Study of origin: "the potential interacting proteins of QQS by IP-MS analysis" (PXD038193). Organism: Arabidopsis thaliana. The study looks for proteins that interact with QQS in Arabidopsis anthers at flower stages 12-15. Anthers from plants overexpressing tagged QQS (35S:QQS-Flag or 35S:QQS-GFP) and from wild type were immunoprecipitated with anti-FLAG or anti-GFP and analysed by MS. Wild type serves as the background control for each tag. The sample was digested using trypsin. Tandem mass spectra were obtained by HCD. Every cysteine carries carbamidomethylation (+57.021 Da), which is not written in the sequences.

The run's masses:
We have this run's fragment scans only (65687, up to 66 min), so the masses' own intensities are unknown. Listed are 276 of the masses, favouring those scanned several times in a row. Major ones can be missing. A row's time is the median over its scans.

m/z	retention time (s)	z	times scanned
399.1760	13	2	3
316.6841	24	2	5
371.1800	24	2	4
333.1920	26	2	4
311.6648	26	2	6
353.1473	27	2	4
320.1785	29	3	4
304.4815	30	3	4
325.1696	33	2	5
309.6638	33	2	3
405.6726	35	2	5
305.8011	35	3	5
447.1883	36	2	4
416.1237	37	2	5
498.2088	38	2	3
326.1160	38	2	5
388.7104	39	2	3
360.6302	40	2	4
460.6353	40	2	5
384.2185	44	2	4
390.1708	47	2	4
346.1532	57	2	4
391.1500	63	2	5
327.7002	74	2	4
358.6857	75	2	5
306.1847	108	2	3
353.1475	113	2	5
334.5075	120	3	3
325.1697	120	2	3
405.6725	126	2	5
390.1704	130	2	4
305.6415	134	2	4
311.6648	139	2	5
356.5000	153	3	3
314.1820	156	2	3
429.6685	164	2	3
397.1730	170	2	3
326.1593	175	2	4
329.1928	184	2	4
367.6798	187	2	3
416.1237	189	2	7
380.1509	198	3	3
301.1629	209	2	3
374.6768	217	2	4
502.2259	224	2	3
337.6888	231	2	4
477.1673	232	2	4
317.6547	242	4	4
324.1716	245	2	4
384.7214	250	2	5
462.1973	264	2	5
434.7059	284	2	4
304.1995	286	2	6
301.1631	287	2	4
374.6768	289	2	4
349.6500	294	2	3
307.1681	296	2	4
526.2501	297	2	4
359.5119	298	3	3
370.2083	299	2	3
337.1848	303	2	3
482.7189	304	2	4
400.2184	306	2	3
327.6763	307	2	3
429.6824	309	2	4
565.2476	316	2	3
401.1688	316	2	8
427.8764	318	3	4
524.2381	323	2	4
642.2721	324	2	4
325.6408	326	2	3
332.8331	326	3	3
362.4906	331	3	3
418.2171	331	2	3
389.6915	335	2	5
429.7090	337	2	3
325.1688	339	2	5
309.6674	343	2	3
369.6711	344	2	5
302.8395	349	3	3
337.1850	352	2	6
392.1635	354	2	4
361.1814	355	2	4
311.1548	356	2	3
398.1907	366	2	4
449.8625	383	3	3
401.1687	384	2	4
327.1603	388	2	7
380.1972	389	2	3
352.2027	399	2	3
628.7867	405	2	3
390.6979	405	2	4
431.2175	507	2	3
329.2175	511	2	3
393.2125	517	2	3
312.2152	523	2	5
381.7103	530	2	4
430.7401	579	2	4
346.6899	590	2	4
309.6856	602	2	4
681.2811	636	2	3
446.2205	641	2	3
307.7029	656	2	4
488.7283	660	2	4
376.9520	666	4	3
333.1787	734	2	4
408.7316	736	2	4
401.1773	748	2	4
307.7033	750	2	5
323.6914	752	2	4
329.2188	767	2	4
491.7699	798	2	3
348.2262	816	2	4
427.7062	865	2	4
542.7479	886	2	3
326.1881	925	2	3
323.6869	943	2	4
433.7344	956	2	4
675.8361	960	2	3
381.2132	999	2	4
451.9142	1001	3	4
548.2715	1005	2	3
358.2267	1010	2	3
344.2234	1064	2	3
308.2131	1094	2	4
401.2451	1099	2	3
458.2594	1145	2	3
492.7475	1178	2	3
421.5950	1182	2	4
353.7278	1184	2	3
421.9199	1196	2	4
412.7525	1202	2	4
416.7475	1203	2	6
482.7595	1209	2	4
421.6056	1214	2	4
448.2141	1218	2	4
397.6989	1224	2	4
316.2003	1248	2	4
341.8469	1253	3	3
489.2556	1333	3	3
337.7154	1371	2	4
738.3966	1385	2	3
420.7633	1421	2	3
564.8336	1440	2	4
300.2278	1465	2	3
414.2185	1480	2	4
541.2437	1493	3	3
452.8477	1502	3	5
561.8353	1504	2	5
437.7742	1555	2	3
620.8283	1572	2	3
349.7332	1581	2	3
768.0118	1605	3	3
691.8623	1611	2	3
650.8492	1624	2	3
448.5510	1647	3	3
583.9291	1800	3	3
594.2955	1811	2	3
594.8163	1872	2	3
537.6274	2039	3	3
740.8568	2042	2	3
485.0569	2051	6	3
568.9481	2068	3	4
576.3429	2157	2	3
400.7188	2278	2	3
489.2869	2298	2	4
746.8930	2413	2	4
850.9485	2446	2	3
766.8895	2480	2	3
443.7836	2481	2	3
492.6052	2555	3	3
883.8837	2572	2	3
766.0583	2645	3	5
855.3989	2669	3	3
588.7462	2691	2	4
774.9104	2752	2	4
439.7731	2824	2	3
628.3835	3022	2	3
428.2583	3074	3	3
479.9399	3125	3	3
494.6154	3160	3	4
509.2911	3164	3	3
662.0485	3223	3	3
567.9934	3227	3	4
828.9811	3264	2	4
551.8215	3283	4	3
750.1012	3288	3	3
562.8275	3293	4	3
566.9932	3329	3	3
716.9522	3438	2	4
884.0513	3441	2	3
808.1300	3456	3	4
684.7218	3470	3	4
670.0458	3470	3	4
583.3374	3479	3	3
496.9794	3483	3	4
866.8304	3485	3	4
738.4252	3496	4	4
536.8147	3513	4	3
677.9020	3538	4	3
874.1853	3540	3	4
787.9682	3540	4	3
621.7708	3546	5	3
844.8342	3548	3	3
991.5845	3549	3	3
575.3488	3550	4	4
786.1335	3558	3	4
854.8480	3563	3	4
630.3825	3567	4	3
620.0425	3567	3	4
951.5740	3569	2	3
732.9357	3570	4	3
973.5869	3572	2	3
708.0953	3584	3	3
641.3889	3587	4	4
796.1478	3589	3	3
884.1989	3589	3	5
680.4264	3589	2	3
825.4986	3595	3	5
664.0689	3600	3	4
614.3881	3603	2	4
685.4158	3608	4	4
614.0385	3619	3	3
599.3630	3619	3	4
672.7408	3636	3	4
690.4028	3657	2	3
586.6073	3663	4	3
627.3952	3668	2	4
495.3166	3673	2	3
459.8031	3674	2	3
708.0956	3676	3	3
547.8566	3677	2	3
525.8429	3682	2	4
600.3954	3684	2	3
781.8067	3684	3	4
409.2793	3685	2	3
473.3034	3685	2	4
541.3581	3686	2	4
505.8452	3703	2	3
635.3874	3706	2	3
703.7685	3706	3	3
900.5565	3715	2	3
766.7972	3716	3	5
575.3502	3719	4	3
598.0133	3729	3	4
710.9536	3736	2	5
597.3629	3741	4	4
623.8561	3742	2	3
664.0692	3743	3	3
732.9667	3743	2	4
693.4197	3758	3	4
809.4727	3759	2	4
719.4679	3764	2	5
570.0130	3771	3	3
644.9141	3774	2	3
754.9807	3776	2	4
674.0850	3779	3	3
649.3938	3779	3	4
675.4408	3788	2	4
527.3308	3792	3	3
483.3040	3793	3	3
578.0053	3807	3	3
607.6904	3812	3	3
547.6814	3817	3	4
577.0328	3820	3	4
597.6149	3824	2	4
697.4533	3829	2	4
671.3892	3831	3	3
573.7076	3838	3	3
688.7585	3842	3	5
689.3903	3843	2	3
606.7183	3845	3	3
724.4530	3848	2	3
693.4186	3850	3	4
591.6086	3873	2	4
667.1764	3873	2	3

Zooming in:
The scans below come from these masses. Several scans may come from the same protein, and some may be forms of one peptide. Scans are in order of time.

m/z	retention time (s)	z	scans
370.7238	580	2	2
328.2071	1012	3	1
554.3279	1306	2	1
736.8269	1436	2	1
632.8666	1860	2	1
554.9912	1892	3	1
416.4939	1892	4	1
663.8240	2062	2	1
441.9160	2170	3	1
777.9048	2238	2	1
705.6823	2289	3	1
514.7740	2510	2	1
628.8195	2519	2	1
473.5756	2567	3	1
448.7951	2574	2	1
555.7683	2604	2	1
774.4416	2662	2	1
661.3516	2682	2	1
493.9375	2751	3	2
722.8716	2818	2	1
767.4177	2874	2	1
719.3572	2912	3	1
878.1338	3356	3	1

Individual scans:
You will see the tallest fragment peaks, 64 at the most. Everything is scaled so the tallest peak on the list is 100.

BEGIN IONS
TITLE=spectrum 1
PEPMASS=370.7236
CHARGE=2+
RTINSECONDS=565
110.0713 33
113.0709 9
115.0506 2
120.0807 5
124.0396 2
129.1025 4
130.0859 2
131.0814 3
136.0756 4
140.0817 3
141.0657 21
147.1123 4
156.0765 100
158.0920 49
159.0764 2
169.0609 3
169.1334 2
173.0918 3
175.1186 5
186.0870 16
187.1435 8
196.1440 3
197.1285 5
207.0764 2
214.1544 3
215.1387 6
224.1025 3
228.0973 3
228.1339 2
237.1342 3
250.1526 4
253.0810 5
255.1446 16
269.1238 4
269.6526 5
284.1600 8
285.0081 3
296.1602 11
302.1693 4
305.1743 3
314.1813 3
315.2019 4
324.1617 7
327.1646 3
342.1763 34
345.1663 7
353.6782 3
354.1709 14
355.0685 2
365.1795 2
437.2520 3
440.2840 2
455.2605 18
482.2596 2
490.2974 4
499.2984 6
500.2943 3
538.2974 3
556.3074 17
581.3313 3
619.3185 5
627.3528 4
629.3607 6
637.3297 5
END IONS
Peak identities: no ion series assigned
Putative IDs: not identified

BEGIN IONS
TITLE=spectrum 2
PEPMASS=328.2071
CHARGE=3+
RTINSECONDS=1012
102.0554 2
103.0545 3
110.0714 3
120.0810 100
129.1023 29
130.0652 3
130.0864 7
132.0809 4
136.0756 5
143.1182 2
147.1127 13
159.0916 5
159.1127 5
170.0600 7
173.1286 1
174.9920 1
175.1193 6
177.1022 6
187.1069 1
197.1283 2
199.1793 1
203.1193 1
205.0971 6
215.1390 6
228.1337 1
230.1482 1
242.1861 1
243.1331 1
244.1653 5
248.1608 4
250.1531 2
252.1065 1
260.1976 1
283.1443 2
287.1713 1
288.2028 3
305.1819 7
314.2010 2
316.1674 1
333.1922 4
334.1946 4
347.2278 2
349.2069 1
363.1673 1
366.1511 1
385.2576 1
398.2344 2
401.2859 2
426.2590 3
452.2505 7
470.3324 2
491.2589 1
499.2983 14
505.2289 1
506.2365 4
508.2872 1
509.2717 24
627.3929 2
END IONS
Peak identities: 499.2983 is y(4), 175.1193 is y(1), 215.1390 is a(2), 426.2590 is y(7)-H2O^2, 102.0554 is immonium E, 314.2010 is y(5)^2, 627.3929 is y(5), 250.1531 is y(4)^2, 243.1331 is b(2)
Putative IDs:
#1 LEIKPINR 90%
Protein: Berberine bridge enzyme-like 16 (At2g34810, O64745)

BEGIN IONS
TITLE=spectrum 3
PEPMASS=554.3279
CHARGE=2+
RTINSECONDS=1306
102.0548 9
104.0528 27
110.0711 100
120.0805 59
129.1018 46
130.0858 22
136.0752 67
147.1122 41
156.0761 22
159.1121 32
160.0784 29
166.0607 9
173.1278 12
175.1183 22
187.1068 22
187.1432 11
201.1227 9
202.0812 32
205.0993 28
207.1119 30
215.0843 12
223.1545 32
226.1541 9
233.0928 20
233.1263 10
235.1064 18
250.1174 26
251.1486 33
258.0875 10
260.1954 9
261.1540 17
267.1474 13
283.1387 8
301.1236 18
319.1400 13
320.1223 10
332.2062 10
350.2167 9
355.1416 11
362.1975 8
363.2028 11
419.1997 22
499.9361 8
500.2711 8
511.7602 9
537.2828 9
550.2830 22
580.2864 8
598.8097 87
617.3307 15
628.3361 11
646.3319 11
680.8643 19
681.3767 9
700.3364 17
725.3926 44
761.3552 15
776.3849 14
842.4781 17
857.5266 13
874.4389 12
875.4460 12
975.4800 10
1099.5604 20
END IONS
Peak identities: 110.0711 is immonium H, 129.1018 is y(1)-H2O, 147.1122 is y(1), 251.1486 is b(2), 223.1545 is a(2), 130.0858 is y(1)-NH3, 261.1540 is y(2), 332.2062 is b(3)-H2O, 350.2167 is b(3), 102.0548 is immonium E
Putative IDs:
#1 HLVVGLVENK 90%
Protein: Small ribosomal subunit protein mL103 (rPPR7) (At4g36680, Q9M065)

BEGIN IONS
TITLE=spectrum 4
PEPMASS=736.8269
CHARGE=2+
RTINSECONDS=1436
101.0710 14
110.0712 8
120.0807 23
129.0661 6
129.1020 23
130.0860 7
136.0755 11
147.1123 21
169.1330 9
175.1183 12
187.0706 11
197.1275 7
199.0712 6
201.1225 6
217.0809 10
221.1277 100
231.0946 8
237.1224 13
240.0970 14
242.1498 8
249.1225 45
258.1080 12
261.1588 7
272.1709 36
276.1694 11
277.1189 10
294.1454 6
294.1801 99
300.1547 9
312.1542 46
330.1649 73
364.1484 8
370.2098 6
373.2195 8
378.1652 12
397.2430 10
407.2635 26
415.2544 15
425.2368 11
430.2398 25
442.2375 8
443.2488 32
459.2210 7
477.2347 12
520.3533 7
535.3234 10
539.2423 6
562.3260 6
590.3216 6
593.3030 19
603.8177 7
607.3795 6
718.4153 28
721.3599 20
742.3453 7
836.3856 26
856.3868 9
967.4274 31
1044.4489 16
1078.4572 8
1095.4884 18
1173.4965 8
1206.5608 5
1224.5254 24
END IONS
Peak identities: 221.1277 is a(2), 249.1225 is b(2), 272.1709 is y(2), 967.4274 is y(8), 836.3856 is y(7), 430.2398 is y(4), 1224.5254 is y(10), 120.0807 is immonium F, 721.3599 is y(6), 593.3030 is y(5), 1095.4884 is y(9), 101.0710 is immonium Q, 175.1183 is y(1), 378.1652 is b(3), 136.0755 is immonium Y, 373.2195 is y(3), 1078.4572 is y(9)-NH3, 539.2423 is y(9)-H2O^2
Putative IDs:
#1 TFEQMDQYGTPR 99%
Protein: Small ribosomal subunit protein mL103 (rPPR7) (At4g36680, Q9M065)

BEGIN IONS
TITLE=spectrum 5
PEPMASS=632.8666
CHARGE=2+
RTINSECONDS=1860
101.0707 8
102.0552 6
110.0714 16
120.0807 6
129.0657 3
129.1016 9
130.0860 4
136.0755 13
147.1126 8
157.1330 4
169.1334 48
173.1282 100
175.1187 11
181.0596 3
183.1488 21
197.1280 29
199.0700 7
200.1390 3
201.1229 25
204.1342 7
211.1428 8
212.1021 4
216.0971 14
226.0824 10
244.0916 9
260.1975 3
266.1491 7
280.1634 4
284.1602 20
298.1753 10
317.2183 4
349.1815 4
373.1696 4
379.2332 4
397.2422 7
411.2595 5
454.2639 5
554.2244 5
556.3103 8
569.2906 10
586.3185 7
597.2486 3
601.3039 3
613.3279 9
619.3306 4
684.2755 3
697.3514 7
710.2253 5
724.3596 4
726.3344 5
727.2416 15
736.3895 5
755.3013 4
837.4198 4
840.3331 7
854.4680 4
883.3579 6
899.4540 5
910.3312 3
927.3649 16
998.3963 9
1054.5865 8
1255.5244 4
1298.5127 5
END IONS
Peak identities: 183.1488 is a(2), 298.1753 is b(3), 129.1016 is y(1)-H2O, 613.3279 is y(7), 211.1428 is b(2), 101.0707 is immonium Q, 1054.5865 is y(11), 147.1126 is y(1), 556.3103 is y(6), 204.1342 is y(2), 411.2595 is b(4), 724.3596 is y(8)-NH3, 854.4680 is y(9), 130.0860 is y(1)-NH3, 280.1634 is b(3)-H2O
Putative IDs:
#1 PISLIQGPPGTGK 99%
Protein: Regulator of nonsense transcripts 1 homolog (UPF1, Q9FJR0)

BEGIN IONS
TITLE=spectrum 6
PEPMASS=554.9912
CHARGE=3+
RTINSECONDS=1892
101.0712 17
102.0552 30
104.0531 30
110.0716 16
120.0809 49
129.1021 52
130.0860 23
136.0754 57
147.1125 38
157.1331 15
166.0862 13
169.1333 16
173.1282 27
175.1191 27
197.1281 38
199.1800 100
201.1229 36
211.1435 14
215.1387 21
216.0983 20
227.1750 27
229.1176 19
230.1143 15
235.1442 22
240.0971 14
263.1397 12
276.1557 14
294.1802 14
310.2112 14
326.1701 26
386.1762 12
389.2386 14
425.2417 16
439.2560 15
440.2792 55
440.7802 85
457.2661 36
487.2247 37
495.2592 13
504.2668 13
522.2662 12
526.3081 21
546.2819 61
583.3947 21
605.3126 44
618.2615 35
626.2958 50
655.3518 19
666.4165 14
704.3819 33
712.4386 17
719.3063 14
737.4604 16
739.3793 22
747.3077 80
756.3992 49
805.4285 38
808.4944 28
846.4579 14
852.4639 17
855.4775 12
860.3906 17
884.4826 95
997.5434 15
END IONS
Peak identities: 756.3992 is y(6), 102.0552 is immonium E, 808.4944 is b(8), 175.1191 is y(1), 739.3793 is y(6)-NH3, 526.3081 is y(4), 655.3518 is y(5), 110.0716 is immonium H, 737.4604 is b(7), 997.5434 is y(9), 666.4165 is b(6), 855.4775 is y(7)
Putative IDs:
#1 KPEVIVAAVTETHIR 90%
Protein: Berberine bridge enzyme-like 16 (At2g34810, O64745)
Looks chimeric with: RNDTMELTVTDIEK (3+), giving 147.1125 is y(1), 276.1557 is y(2), 386.1762 is b(3), 389.2386 is y(3), 487.2247 is b(4), 504.2668 is y(4), 605.3126 is y(5), 704.3819 is y(6), 747.3077 is b(6), 805.4285 is y(7), 860.3906 is b(7)

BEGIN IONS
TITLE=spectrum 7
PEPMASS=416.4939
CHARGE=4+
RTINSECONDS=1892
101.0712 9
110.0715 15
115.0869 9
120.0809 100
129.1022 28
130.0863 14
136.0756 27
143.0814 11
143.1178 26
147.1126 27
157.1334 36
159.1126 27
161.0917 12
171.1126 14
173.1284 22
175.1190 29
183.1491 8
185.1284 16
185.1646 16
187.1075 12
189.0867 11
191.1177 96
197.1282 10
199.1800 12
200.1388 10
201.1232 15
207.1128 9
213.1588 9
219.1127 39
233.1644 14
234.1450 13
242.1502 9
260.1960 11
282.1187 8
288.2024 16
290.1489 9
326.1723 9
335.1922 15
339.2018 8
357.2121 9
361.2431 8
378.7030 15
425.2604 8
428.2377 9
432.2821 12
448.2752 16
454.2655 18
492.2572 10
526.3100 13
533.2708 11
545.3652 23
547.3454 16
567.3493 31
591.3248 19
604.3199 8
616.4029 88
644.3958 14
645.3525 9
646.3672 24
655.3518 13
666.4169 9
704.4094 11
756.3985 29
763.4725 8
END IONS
The same neutral mass as scan 6, at another charge and at about the same time. Shared peaks include scan 6's b(6), y(1), y(4), y(5) and y(6).
Peak identities: 567.3493 is b(5), 756.3985 is y(6), 175.1190 is y(1), 646.3672 is y(12)-NH3^2, 454.2655 is b(4), 288.2024 is y(2), 378.7030 is y(6)^2, 110.0715 is immonium H, 655.3518 is y(5), 526.3100 is y(4), 428.2377 is y(7)^2, 666.4169 is b(6), 425.2604 is y(3)
Putative IDs:
#1 KPEVIVAAVTETHIR 99%
Protein: Berberine bridge enzyme-like 16 (At2g34810, O64745)

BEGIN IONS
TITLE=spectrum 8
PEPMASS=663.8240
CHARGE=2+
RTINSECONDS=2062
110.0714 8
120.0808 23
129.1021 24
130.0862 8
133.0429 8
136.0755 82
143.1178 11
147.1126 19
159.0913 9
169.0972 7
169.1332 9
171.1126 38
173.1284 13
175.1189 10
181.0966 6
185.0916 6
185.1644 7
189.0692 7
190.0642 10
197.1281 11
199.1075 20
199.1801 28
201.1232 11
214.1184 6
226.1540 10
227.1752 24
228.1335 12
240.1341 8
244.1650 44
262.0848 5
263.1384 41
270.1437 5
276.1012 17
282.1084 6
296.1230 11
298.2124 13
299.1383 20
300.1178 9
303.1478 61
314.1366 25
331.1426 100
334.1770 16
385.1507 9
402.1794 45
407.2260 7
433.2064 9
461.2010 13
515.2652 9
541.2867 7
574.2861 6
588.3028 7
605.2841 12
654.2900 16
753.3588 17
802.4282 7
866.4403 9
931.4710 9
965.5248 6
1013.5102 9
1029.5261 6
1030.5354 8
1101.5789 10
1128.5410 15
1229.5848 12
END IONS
Peak identities: 136.0755 is immonium Y, 244.1650 is y(2), 171.1126 is a(2), 314.1366 is b(3), 129.1021 is y(1)-H2O, 120.0808 is immonium F, 199.1075 is b(2), 147.1126 is y(1), 753.3588 is y(6), 654.2900 is y(5), 1128.5410 is y(9), 461.2010 is b(4), 1229.5848 is y(10), 296.1230 is b(3)-H2O, 226.1540 is y(2)-H2O, 866.4403 is y(7), 1013.5102 is y(8), 433.2064 is a(4), 130.0862 is y(1)-NH3, 133.0429 is immonium C(cam), 407.2260 is y(3), 181.0966 is b(2)-H2O, 574.2861 is b(5)
Putative IDs:
#1 PTDFLVCSYPK 99%
Protein: Cytosolic sulfotransferase 16 (SOT16, Q9C9D0)

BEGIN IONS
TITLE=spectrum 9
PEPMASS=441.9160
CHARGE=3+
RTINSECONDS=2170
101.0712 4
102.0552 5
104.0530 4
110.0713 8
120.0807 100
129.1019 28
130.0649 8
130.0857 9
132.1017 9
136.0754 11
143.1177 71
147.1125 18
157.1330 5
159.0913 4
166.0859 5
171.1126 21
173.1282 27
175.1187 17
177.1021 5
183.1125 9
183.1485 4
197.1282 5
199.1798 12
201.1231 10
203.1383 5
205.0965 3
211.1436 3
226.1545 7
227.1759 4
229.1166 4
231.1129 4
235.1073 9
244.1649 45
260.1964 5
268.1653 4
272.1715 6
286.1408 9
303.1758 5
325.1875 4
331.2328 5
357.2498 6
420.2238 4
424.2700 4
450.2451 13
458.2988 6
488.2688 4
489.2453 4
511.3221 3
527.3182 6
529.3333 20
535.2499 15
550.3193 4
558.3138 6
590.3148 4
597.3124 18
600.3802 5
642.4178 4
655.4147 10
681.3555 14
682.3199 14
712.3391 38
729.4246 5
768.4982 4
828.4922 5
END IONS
Peak identities: 120.0807 is immonium F, 244.1649 is y(2), 129.1019 is y(1)-H2O, 529.3333 is y(5), 147.1125 is y(1), 535.2499 is b(4), 682.3199 is b(5), 136.0754 is immonium Y, 130.0857 is y(1)-NH3, 226.1545 is y(2)-H2O, 458.2988 is y(4), 357.2498 is y(3), 101.0712 is immonium Q, 642.4178 is y(6), 420.2238 is b(3), 511.3221 is y(5)-H2O
Putative IDs:
#1 KYQDFIATLPK 99%
Protein: Cytosolic sulfotransferase 16 (SOT16, Q9C9D0)

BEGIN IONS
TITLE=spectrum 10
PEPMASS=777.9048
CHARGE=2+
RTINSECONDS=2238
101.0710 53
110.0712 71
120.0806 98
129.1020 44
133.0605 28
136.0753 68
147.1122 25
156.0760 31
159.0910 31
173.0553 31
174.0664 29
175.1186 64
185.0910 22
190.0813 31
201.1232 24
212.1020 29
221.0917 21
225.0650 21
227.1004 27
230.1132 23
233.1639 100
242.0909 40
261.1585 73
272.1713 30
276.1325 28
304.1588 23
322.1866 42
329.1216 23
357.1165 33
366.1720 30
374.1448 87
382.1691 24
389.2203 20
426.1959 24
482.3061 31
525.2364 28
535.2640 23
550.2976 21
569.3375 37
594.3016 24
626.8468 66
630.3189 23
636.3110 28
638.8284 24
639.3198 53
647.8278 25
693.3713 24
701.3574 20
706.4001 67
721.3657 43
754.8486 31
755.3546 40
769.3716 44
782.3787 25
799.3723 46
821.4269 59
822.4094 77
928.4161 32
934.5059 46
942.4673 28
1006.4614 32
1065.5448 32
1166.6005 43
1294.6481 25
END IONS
Peak identities: 233.1639 is a(2), 120.0806 is immonium F, 261.1585 is b(2), 110.0712 is immonium H, 706.4001 is y(6), 175.1186 is y(1), 821.4269 is y(7), 639.3198 is y(11)-NH3^2, 101.0710 is immonium Q, 934.5059 is y(8), 721.3657 is y(12)^2, 1166.6005 is y(10), 569.3375 is y(5), 1065.5448 is y(9), 482.3061 is y(4), 272.1713 is y(2), 1294.6481 is y(11), 647.8278 is y(11)^2, 638.8284 is y(11)-H2O^2, 389.2203 is b(3)
Putative IDs:
#1 IFQTMIDHSPLPR 99%
Protein: Berberine bridge enzyme-like 16 (At2g34810, O64745)

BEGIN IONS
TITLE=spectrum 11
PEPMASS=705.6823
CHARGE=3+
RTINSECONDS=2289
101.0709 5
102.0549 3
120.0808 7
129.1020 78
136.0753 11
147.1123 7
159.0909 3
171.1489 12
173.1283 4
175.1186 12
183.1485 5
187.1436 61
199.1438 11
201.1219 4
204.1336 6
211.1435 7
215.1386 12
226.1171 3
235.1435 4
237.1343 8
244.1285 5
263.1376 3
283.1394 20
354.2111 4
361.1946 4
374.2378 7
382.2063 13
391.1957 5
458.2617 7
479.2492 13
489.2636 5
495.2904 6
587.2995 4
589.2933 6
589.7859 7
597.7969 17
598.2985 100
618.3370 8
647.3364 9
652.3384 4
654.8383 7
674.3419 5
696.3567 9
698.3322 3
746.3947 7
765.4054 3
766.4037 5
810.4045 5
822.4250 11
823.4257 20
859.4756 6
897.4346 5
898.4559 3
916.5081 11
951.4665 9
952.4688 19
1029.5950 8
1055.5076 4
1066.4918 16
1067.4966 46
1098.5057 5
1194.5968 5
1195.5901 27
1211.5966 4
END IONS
Peak identities: 175.1186 is y(1), 136.0753 is immonium Y, 101.0709 is immonium Q, 897.4346 is y(8), 810.4045 is y(7), 391.1957 is b(3), 235.1435 is a(2), 652.3384 is y(5), 1055.5076 is y(10), 102.0549 is immonium E, 263.1376 is b(2)
Putative IDs:
#1 YVQLGQEEISASGTSYLNR 80%
Protein: Regulator of nonsense transcripts 1 homolog (UPF1, Q9FJR0), if the peptide is right

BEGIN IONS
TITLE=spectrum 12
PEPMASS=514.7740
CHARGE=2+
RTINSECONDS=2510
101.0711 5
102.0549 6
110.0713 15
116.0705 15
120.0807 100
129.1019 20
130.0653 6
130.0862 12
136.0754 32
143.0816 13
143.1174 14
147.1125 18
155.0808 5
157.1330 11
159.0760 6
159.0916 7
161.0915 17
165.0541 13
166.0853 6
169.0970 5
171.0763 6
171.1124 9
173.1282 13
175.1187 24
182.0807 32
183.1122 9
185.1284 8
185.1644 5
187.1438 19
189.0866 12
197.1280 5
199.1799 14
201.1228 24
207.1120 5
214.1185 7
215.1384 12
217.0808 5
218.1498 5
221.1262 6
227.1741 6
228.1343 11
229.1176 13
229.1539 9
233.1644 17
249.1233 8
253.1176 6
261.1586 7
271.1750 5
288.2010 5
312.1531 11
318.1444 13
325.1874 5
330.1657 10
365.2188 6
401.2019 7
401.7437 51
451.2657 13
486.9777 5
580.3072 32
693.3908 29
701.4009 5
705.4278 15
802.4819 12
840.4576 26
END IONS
Peak identities: 120.0807 is immonium F, 136.0754 is immonium Y, 580.3072 is y(4), 693.3908 is y(5), 840.4576 is y(6), 175.1187 is y(1), 161.0915 is a(2), 318.1444 is b(3)-H2O, 451.2657 is y(3), 189.0866 is b(2), 102.0549 is immonium E, 171.0763 is b(2)-H2O, 288.2010 is y(2), 271.1750 is y(2)-NH3
Putative IDs:
#1 STFLEYIR 99%
Protein: V-type proton ATPase subunit d1 (VHA-d1, Q9LJI5) (or a close relative)

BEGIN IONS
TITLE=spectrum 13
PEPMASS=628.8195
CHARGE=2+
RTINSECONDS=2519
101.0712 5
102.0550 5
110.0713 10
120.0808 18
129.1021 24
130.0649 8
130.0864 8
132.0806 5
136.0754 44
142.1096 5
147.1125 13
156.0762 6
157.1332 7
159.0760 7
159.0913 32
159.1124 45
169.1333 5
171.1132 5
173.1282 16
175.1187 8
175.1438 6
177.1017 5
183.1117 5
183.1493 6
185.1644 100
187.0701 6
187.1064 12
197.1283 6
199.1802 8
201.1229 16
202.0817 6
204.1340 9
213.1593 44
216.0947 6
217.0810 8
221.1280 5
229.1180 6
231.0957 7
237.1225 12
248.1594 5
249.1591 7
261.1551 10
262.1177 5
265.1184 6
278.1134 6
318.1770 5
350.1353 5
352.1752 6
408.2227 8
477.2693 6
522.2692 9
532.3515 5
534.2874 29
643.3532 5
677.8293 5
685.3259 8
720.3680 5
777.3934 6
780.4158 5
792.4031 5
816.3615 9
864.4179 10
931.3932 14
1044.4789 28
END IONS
Peak identities: 185.1644 is a(2), 136.0754 is immonium Y, 213.1593 is b(2), 1044.4789 is y(8), 129.1021 is y(1)-H2O, 120.0808 is immonium F, 201.1229 is int. LD-CO, 931.3932 is y(7), 147.1125 is y(1), 261.1551 is y(2), 816.3615 is y(6), 522.2692 is y(4), 408.2227 is y(3), 685.3259 is y(5), 130.0864 is y(1)-NH3, 229.1180 is int. LD, 278.1134 is int. YN, 262.1177 is int. NF
Putative IDs:
#1 VILDMYNFNK 99%
Protein: Berberine bridge enzyme-like 16 (At2g34810, O64745)

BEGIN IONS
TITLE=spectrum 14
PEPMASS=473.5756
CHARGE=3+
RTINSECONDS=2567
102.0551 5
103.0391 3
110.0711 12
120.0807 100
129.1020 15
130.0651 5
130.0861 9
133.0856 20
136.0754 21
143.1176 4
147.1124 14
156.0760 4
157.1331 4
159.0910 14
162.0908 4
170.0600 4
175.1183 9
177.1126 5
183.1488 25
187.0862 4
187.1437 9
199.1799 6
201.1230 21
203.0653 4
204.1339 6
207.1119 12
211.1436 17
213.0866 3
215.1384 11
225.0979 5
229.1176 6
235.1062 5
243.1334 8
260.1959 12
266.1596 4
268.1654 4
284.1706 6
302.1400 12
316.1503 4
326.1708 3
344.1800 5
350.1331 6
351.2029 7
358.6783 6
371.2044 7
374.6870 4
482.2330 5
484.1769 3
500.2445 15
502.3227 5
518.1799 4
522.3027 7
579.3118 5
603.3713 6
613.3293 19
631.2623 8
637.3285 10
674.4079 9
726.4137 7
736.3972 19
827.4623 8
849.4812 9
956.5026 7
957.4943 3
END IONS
Peak identities: 120.0807 is immonium F, 613.3293 is y(5), 500.2445 is y(4), 129.1020 is y(1)-H2O, 147.1124 is y(1), 207.1119 is a(2), 110.0711 is immonium H, 130.0861 is y(1)-NH3, 827.4623 is y(7), 371.2044 is y(3), 956.5026 is y(8), 726.4137 is y(6), 350.1331 is b(3), 284.1706 is y(2), 102.0551 is immonium E, 235.1062 is b(2), 482.2330 is y(4)-H2O, 344.1800 is int. IET, 266.1596 is y(2)-H2O, 316.1503 is int. SDI, 326.1708 is int. IET-H2O
Putative IDs:
#1 FSDIETLIESHK 99%
Protein: Small ribosomal subunit protein mL103 (rPPR7) (At4g36680, Q9M065)

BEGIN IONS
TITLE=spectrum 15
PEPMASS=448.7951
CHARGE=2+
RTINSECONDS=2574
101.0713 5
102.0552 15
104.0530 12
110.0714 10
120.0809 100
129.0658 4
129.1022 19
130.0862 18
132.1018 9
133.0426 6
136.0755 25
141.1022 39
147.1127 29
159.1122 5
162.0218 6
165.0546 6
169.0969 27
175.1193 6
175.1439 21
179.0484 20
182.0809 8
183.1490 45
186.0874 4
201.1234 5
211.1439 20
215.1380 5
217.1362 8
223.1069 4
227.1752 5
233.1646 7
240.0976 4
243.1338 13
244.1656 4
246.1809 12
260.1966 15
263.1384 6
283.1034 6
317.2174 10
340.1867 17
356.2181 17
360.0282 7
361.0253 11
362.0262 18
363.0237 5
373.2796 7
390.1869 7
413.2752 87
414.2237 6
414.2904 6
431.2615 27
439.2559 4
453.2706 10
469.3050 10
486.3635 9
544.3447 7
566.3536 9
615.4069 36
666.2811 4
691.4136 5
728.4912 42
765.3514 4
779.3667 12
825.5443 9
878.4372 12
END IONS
Peak identities: 413.2752 is y(7)^2, 728.4912 is y(6), 141.1022 is a(2), 615.4069 is y(5), 147.1127 is y(1), 169.0969 is b(2), 129.1022 is y(1)-H2O, 130.0862 is y(1)-NH3, 340.1867 is int. PIE, 356.2181 is int. IEL, 260.1966 is y(2), 102.0552 is immonium E, 453.2706 is int. PIEL, 469.3050 is int. IELL, 825.5443 is y(7), 486.3635 is y(4), 566.3536 is int. PIELL, 373.2796 is y(3)
Putative IDs:
#1 APIELLLK 99%
Protein: Berberine bridge enzyme-like 16 (At2g34810, O64745)

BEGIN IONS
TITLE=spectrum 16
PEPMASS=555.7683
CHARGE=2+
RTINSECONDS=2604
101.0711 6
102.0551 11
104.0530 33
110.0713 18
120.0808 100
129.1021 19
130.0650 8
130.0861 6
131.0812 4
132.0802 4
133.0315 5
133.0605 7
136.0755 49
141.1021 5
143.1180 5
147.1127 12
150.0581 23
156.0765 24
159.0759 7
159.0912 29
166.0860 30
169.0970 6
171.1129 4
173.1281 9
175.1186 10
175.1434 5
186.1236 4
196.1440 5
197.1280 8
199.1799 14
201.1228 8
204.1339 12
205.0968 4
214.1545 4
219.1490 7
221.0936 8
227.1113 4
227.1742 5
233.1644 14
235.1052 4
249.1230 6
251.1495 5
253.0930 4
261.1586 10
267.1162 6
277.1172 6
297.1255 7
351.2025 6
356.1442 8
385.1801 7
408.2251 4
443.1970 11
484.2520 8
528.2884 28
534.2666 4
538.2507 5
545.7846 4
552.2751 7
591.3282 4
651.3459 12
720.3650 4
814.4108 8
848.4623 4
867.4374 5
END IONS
Peak identities: 120.0808 is immonium F, 136.0755 is immonium Y, 104.0530 is immonium M, 166.0860 is y(1), 110.0713 is immonium H, 651.3459 is b(6), 814.4108 is b(7), 552.2751 is b(5), 297.1255 is y(2), 251.1495 is b(2), 534.2666 is b(5)-H2O, 227.1113 is b(4)^2
Putative IDs:
#1 IHDSVVYMF 99%
Protein: V-type proton ATPase subunit d1 (VHA-d1, Q9LJI5) (or a close relative)

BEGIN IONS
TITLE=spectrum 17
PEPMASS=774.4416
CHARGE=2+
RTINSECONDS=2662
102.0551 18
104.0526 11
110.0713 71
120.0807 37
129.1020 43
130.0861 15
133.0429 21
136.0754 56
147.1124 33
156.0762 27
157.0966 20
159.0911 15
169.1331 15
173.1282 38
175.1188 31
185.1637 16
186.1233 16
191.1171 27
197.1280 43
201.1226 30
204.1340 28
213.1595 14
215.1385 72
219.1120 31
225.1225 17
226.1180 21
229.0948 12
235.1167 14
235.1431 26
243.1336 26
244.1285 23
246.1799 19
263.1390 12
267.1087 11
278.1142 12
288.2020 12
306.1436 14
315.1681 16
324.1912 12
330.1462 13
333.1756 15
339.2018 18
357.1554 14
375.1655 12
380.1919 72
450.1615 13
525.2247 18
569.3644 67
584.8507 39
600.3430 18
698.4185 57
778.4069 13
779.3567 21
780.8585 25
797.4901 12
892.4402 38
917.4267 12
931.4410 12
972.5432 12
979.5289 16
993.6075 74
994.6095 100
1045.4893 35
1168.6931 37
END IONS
Peak identities: no ion series assigned
Putative IDs: no peptide assigned

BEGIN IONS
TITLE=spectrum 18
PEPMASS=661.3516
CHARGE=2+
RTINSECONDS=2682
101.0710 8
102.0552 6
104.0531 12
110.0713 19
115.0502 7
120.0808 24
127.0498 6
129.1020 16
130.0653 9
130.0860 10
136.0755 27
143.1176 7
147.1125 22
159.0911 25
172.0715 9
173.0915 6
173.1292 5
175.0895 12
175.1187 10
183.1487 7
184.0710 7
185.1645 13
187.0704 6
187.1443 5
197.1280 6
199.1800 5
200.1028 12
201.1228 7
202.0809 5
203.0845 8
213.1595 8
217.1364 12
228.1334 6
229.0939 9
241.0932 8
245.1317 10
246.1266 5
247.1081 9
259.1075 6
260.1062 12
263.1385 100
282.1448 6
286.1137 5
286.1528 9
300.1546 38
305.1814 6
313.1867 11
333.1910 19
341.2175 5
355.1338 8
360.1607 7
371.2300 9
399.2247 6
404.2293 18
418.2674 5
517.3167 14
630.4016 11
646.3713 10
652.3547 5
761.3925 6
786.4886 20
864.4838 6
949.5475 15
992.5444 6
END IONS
Peak identities: 136.0755 is immonium Y, 159.0911 is immonium W, 147.1125 is y(1), 786.4886 is y(7), 333.1910 is y(2), 404.2293 is y(3), 129.1020 is y(1)-H2O, 949.5475 is y(8), 517.3167 is y(4), 630.4016 is y(5), 130.0860 is y(1)-NH3, 229.0939 is b(4), 172.0715 is b(3), 355.1338 is b(6)-H2O, 115.0502 is b(2), 184.0710 is int. GGS-H2O, 286.1137 is b(5), 652.3547 is p-H2O^2, 202.0809 is int. GGS
Putative IDs:
#1 GGGGGSYGVILAWK 99%
Protein: Berberine bridge enzyme-like 16 (At2g34810, O64745)

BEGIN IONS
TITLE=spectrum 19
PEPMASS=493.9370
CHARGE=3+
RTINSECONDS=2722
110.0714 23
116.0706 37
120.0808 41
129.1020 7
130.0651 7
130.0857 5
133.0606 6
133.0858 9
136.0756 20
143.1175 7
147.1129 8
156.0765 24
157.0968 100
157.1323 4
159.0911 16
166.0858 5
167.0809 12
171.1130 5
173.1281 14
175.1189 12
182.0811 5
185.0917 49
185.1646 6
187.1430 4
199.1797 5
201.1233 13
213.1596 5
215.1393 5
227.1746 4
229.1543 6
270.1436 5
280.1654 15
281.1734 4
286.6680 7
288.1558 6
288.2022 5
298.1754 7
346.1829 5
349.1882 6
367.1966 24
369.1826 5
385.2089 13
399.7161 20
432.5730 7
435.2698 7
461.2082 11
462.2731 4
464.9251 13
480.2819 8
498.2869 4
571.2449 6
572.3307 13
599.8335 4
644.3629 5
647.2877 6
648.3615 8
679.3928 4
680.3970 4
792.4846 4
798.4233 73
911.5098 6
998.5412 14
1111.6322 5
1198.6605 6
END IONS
Peak identities: 157.0968 is a(2), 798.4233 is y(6), 185.0917 is b(2), 120.0808 is immonium F, 110.0714 is immonium H, 399.7161 is y(6)^2, 280.1654 is int. PSL-H2O, 998.5412 is y(8), 173.1281 is int. SL-CO, 385.2089 is int. PSLS, 464.9251 is y(12)^3, 572.3307 is y(4), 201.1233 is int. SL, 175.1189 is y(1), 167.0809 is b(2)-H2O, 648.3615 is y(11)^2, 432.5730 is y(11)^3, 435.2698 is y(3), 298.1754 is int. PSL, 286.6680 is y(4)^2, 911.5098 is y(7), 1198.6605 is y(10), 288.1558 is int. SLS, 288.2022 is y(2), 369.1826 is b(4), 270.1436 is int. SLS-H2O, 1111.6322 is y(9), 599.8335 is y(10)^2
Putative IDs:
#1 SPPSLSIPEHFLR 99%
Protein: Berberine bridge enzyme-like 16 (At2g34810, O64745)

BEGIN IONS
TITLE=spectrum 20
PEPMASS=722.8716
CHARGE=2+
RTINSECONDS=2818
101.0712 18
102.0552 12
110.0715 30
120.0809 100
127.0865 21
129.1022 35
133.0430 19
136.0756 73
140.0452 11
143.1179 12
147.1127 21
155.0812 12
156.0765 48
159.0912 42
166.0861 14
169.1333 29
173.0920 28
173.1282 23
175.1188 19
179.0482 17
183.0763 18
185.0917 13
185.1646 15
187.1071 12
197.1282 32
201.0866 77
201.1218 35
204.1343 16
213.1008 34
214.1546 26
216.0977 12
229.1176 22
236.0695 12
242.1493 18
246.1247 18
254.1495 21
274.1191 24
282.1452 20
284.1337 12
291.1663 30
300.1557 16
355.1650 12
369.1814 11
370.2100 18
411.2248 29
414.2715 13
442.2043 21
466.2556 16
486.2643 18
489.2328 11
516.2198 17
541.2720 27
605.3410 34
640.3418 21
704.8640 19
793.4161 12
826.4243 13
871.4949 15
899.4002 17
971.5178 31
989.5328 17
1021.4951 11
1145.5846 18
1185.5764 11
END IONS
Peak identities: 201.0866 is b(2), 136.0756 is immonium Y, 156.0765 is y(1), 971.5178 is y(8), 110.0715 is immonium H, 173.0920 is a(2), 282.1452 is b(3)-H2O, 183.0763 is b(2)-H2O, 1145.5846 is y(10), 486.2643 is y(8)^2, 370.2100 is y(3), 300.1557 is b(3), 102.0552 is a(1), 489.2328 is int. PVEY, 369.1814 is b(4)-H2O
Putative IDs:
#1 EAVSSPVEYLTLH 65%
Protein: Regulator of nonsense transcripts 1 homolog (UPF1, Q9FJR0), if the peptide is right

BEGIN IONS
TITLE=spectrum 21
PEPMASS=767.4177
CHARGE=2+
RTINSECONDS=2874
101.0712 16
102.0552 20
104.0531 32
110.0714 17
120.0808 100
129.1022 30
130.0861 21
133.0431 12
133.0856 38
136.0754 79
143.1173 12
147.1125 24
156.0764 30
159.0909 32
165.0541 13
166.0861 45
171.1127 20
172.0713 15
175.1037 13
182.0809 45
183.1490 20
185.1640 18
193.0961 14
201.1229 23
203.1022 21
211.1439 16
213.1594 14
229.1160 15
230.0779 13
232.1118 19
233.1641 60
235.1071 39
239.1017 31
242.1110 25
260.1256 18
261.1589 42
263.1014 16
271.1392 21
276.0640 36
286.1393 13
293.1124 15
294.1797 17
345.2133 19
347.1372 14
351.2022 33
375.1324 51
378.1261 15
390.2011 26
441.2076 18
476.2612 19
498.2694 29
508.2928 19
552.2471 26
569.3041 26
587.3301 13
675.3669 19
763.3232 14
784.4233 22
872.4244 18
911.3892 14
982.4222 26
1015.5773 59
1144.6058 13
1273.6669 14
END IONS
Peak identities: no ion series assigned
Putative IDs: not identified

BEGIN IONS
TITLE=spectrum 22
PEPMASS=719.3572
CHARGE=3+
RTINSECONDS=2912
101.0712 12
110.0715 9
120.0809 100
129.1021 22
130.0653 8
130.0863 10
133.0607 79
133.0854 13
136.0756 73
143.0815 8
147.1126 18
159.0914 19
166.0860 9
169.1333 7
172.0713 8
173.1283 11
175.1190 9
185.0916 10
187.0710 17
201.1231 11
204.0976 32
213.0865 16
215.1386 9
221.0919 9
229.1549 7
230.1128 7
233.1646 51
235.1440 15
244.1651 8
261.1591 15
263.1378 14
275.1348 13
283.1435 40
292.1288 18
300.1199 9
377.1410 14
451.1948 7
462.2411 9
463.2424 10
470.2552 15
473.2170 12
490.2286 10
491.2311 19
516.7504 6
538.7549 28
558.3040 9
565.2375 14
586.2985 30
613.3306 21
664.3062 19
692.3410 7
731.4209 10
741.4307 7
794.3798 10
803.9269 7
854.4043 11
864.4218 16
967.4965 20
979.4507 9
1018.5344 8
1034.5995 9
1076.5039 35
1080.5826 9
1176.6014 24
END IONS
Peak identities: 120.0809 is immonium F, 1076.5039 is y(10), 586.2985 is b(5), 538.7549 is y(10)^2, 129.1021 is y(1)-H2O, 967.4965 is b(9), 664.3062 is y(6), 147.1126 is y(1), 864.4218 is y(8), 565.2375 is y(5), 473.2170 is b(4), 130.0863 is y(1)-NH3, 490.2286 is y(9)^2, 979.4507 is y(9), 300.1199 is int. PDS, 1080.5826 is b(10), 110.0715 is immonium H, 558.3040 is a(5), 451.1948 is y(4)
Putative IDs:
#1 FSTHIPNGLLPDSIVNSGCK 90%
Protein: Cytosolic sulfotransferase 16 (SOT16, Q9C9D0)

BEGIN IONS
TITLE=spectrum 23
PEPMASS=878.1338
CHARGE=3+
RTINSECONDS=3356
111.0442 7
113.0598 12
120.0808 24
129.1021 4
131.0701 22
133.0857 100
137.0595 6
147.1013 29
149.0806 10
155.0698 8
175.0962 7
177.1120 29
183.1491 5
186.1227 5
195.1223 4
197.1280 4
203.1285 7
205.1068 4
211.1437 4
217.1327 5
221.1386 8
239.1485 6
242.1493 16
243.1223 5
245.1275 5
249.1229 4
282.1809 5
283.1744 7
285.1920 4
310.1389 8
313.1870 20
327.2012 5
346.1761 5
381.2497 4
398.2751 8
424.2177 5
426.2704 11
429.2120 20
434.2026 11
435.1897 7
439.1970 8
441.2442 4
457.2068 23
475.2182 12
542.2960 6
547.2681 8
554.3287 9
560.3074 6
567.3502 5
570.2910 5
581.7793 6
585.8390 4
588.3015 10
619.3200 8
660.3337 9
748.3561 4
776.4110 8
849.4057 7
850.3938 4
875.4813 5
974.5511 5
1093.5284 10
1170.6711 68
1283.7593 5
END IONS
Peak identities: 120.0808 is immonium F, 313.1870 is b(4), 242.1493 is b(3), 434.2026 is y(4), 426.2704 is b(5), 1093.5284 is y(10), 554.3287 is b(6), 398.2751 is a(5), 619.3200 is y(6), 547.2681 is y(10)^2, 849.4057 is y(8), 581.7793 is y(11)-H2O^2, 285.1920 is a(4), 748.3561 is y(7)
Putative IDs:
#1 AGLALQPIATALFANSPFTEGKPNGF 90%
Protein: Glutamate--cysteine ligase, chloroplastic (GSH1, P46309)

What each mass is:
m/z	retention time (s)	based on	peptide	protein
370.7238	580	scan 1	unlabelled	-
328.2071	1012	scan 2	LEIKPINR	At2g34810
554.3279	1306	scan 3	HLVVGLVENK	At4g36680
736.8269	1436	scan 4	TFEQMDQYGTPR	At4g36680
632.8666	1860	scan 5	PISLIQGPPGTGK	UPF1
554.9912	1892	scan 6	KPEVIVAAVTETHIR	At2g34810
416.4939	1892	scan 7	KPEVIVAAVTETHIR	At2g34810
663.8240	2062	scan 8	PTDFLVCSYPK	SOT16
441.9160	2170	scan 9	KYQDFIATLPK	SOT16
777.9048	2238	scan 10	IFQTMIDHSPLPR	At2g34810
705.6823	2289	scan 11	YVQLGQEEISASGTSYLNR (uncertain)	UPF1, if the peptide is right
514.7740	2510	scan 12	STFLEYIR	VHA-d1 (or a close relative)
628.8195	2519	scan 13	VILDMYNFNK	At2g34810
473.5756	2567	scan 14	FSDIETLIESHK	At4g36680
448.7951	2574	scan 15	APIELLLK	At2g34810
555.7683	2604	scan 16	IHDSVVYMF	VHA-d1 (or a close relative)
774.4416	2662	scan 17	unlabelled	-
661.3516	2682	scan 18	GGGGGSYGVILAWK	At2g34810
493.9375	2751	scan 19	SPPSLSIPEHFLR	At2g34810
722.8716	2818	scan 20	EAVSSPVEYLTLH (uncertain)	UPF1, if the peptide is right
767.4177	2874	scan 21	unlabelled	-
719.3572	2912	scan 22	FSTHIPNGLLPDSIVNSGCK	SOT16
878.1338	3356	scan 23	AGLALQPIATALFANSPFTEGKPNGF	GSH1

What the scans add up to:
- Scans 2, 6, 7, 10, 13, 15, 18 and 19: 7 peptides of Berberine bridge enzyme-like 16 (At2g34810, O64745). These scans cover residues 25-37, 82-96, 130-139, 235-248, 293-300, 360-367 and 395-407 of its 540 residues.
- Scans 3, 4 and 14: 3 peptides of Small ribosomal subunit protein mL103 (rPPR7) (At4g36680, Q9M065). These scans cover residues 83-94, 124-135 and 353-362 of its 412 residues.
- Scans 8, 9 and 22: 3 peptides of Cytosolic sulfotransferase 16 (SOT16, Q9C9D0). These scans cover residues 24-34, 71-81 and 140-159 of its 338 residues.
- Scans 12 and 16: 2 peptides of V-type proton ATPase subunit d1 (VHA-d1, Q9LJI5). These scans cover residues 94-101 and 343-351 of its 351 residues. Each could also come from a close relative.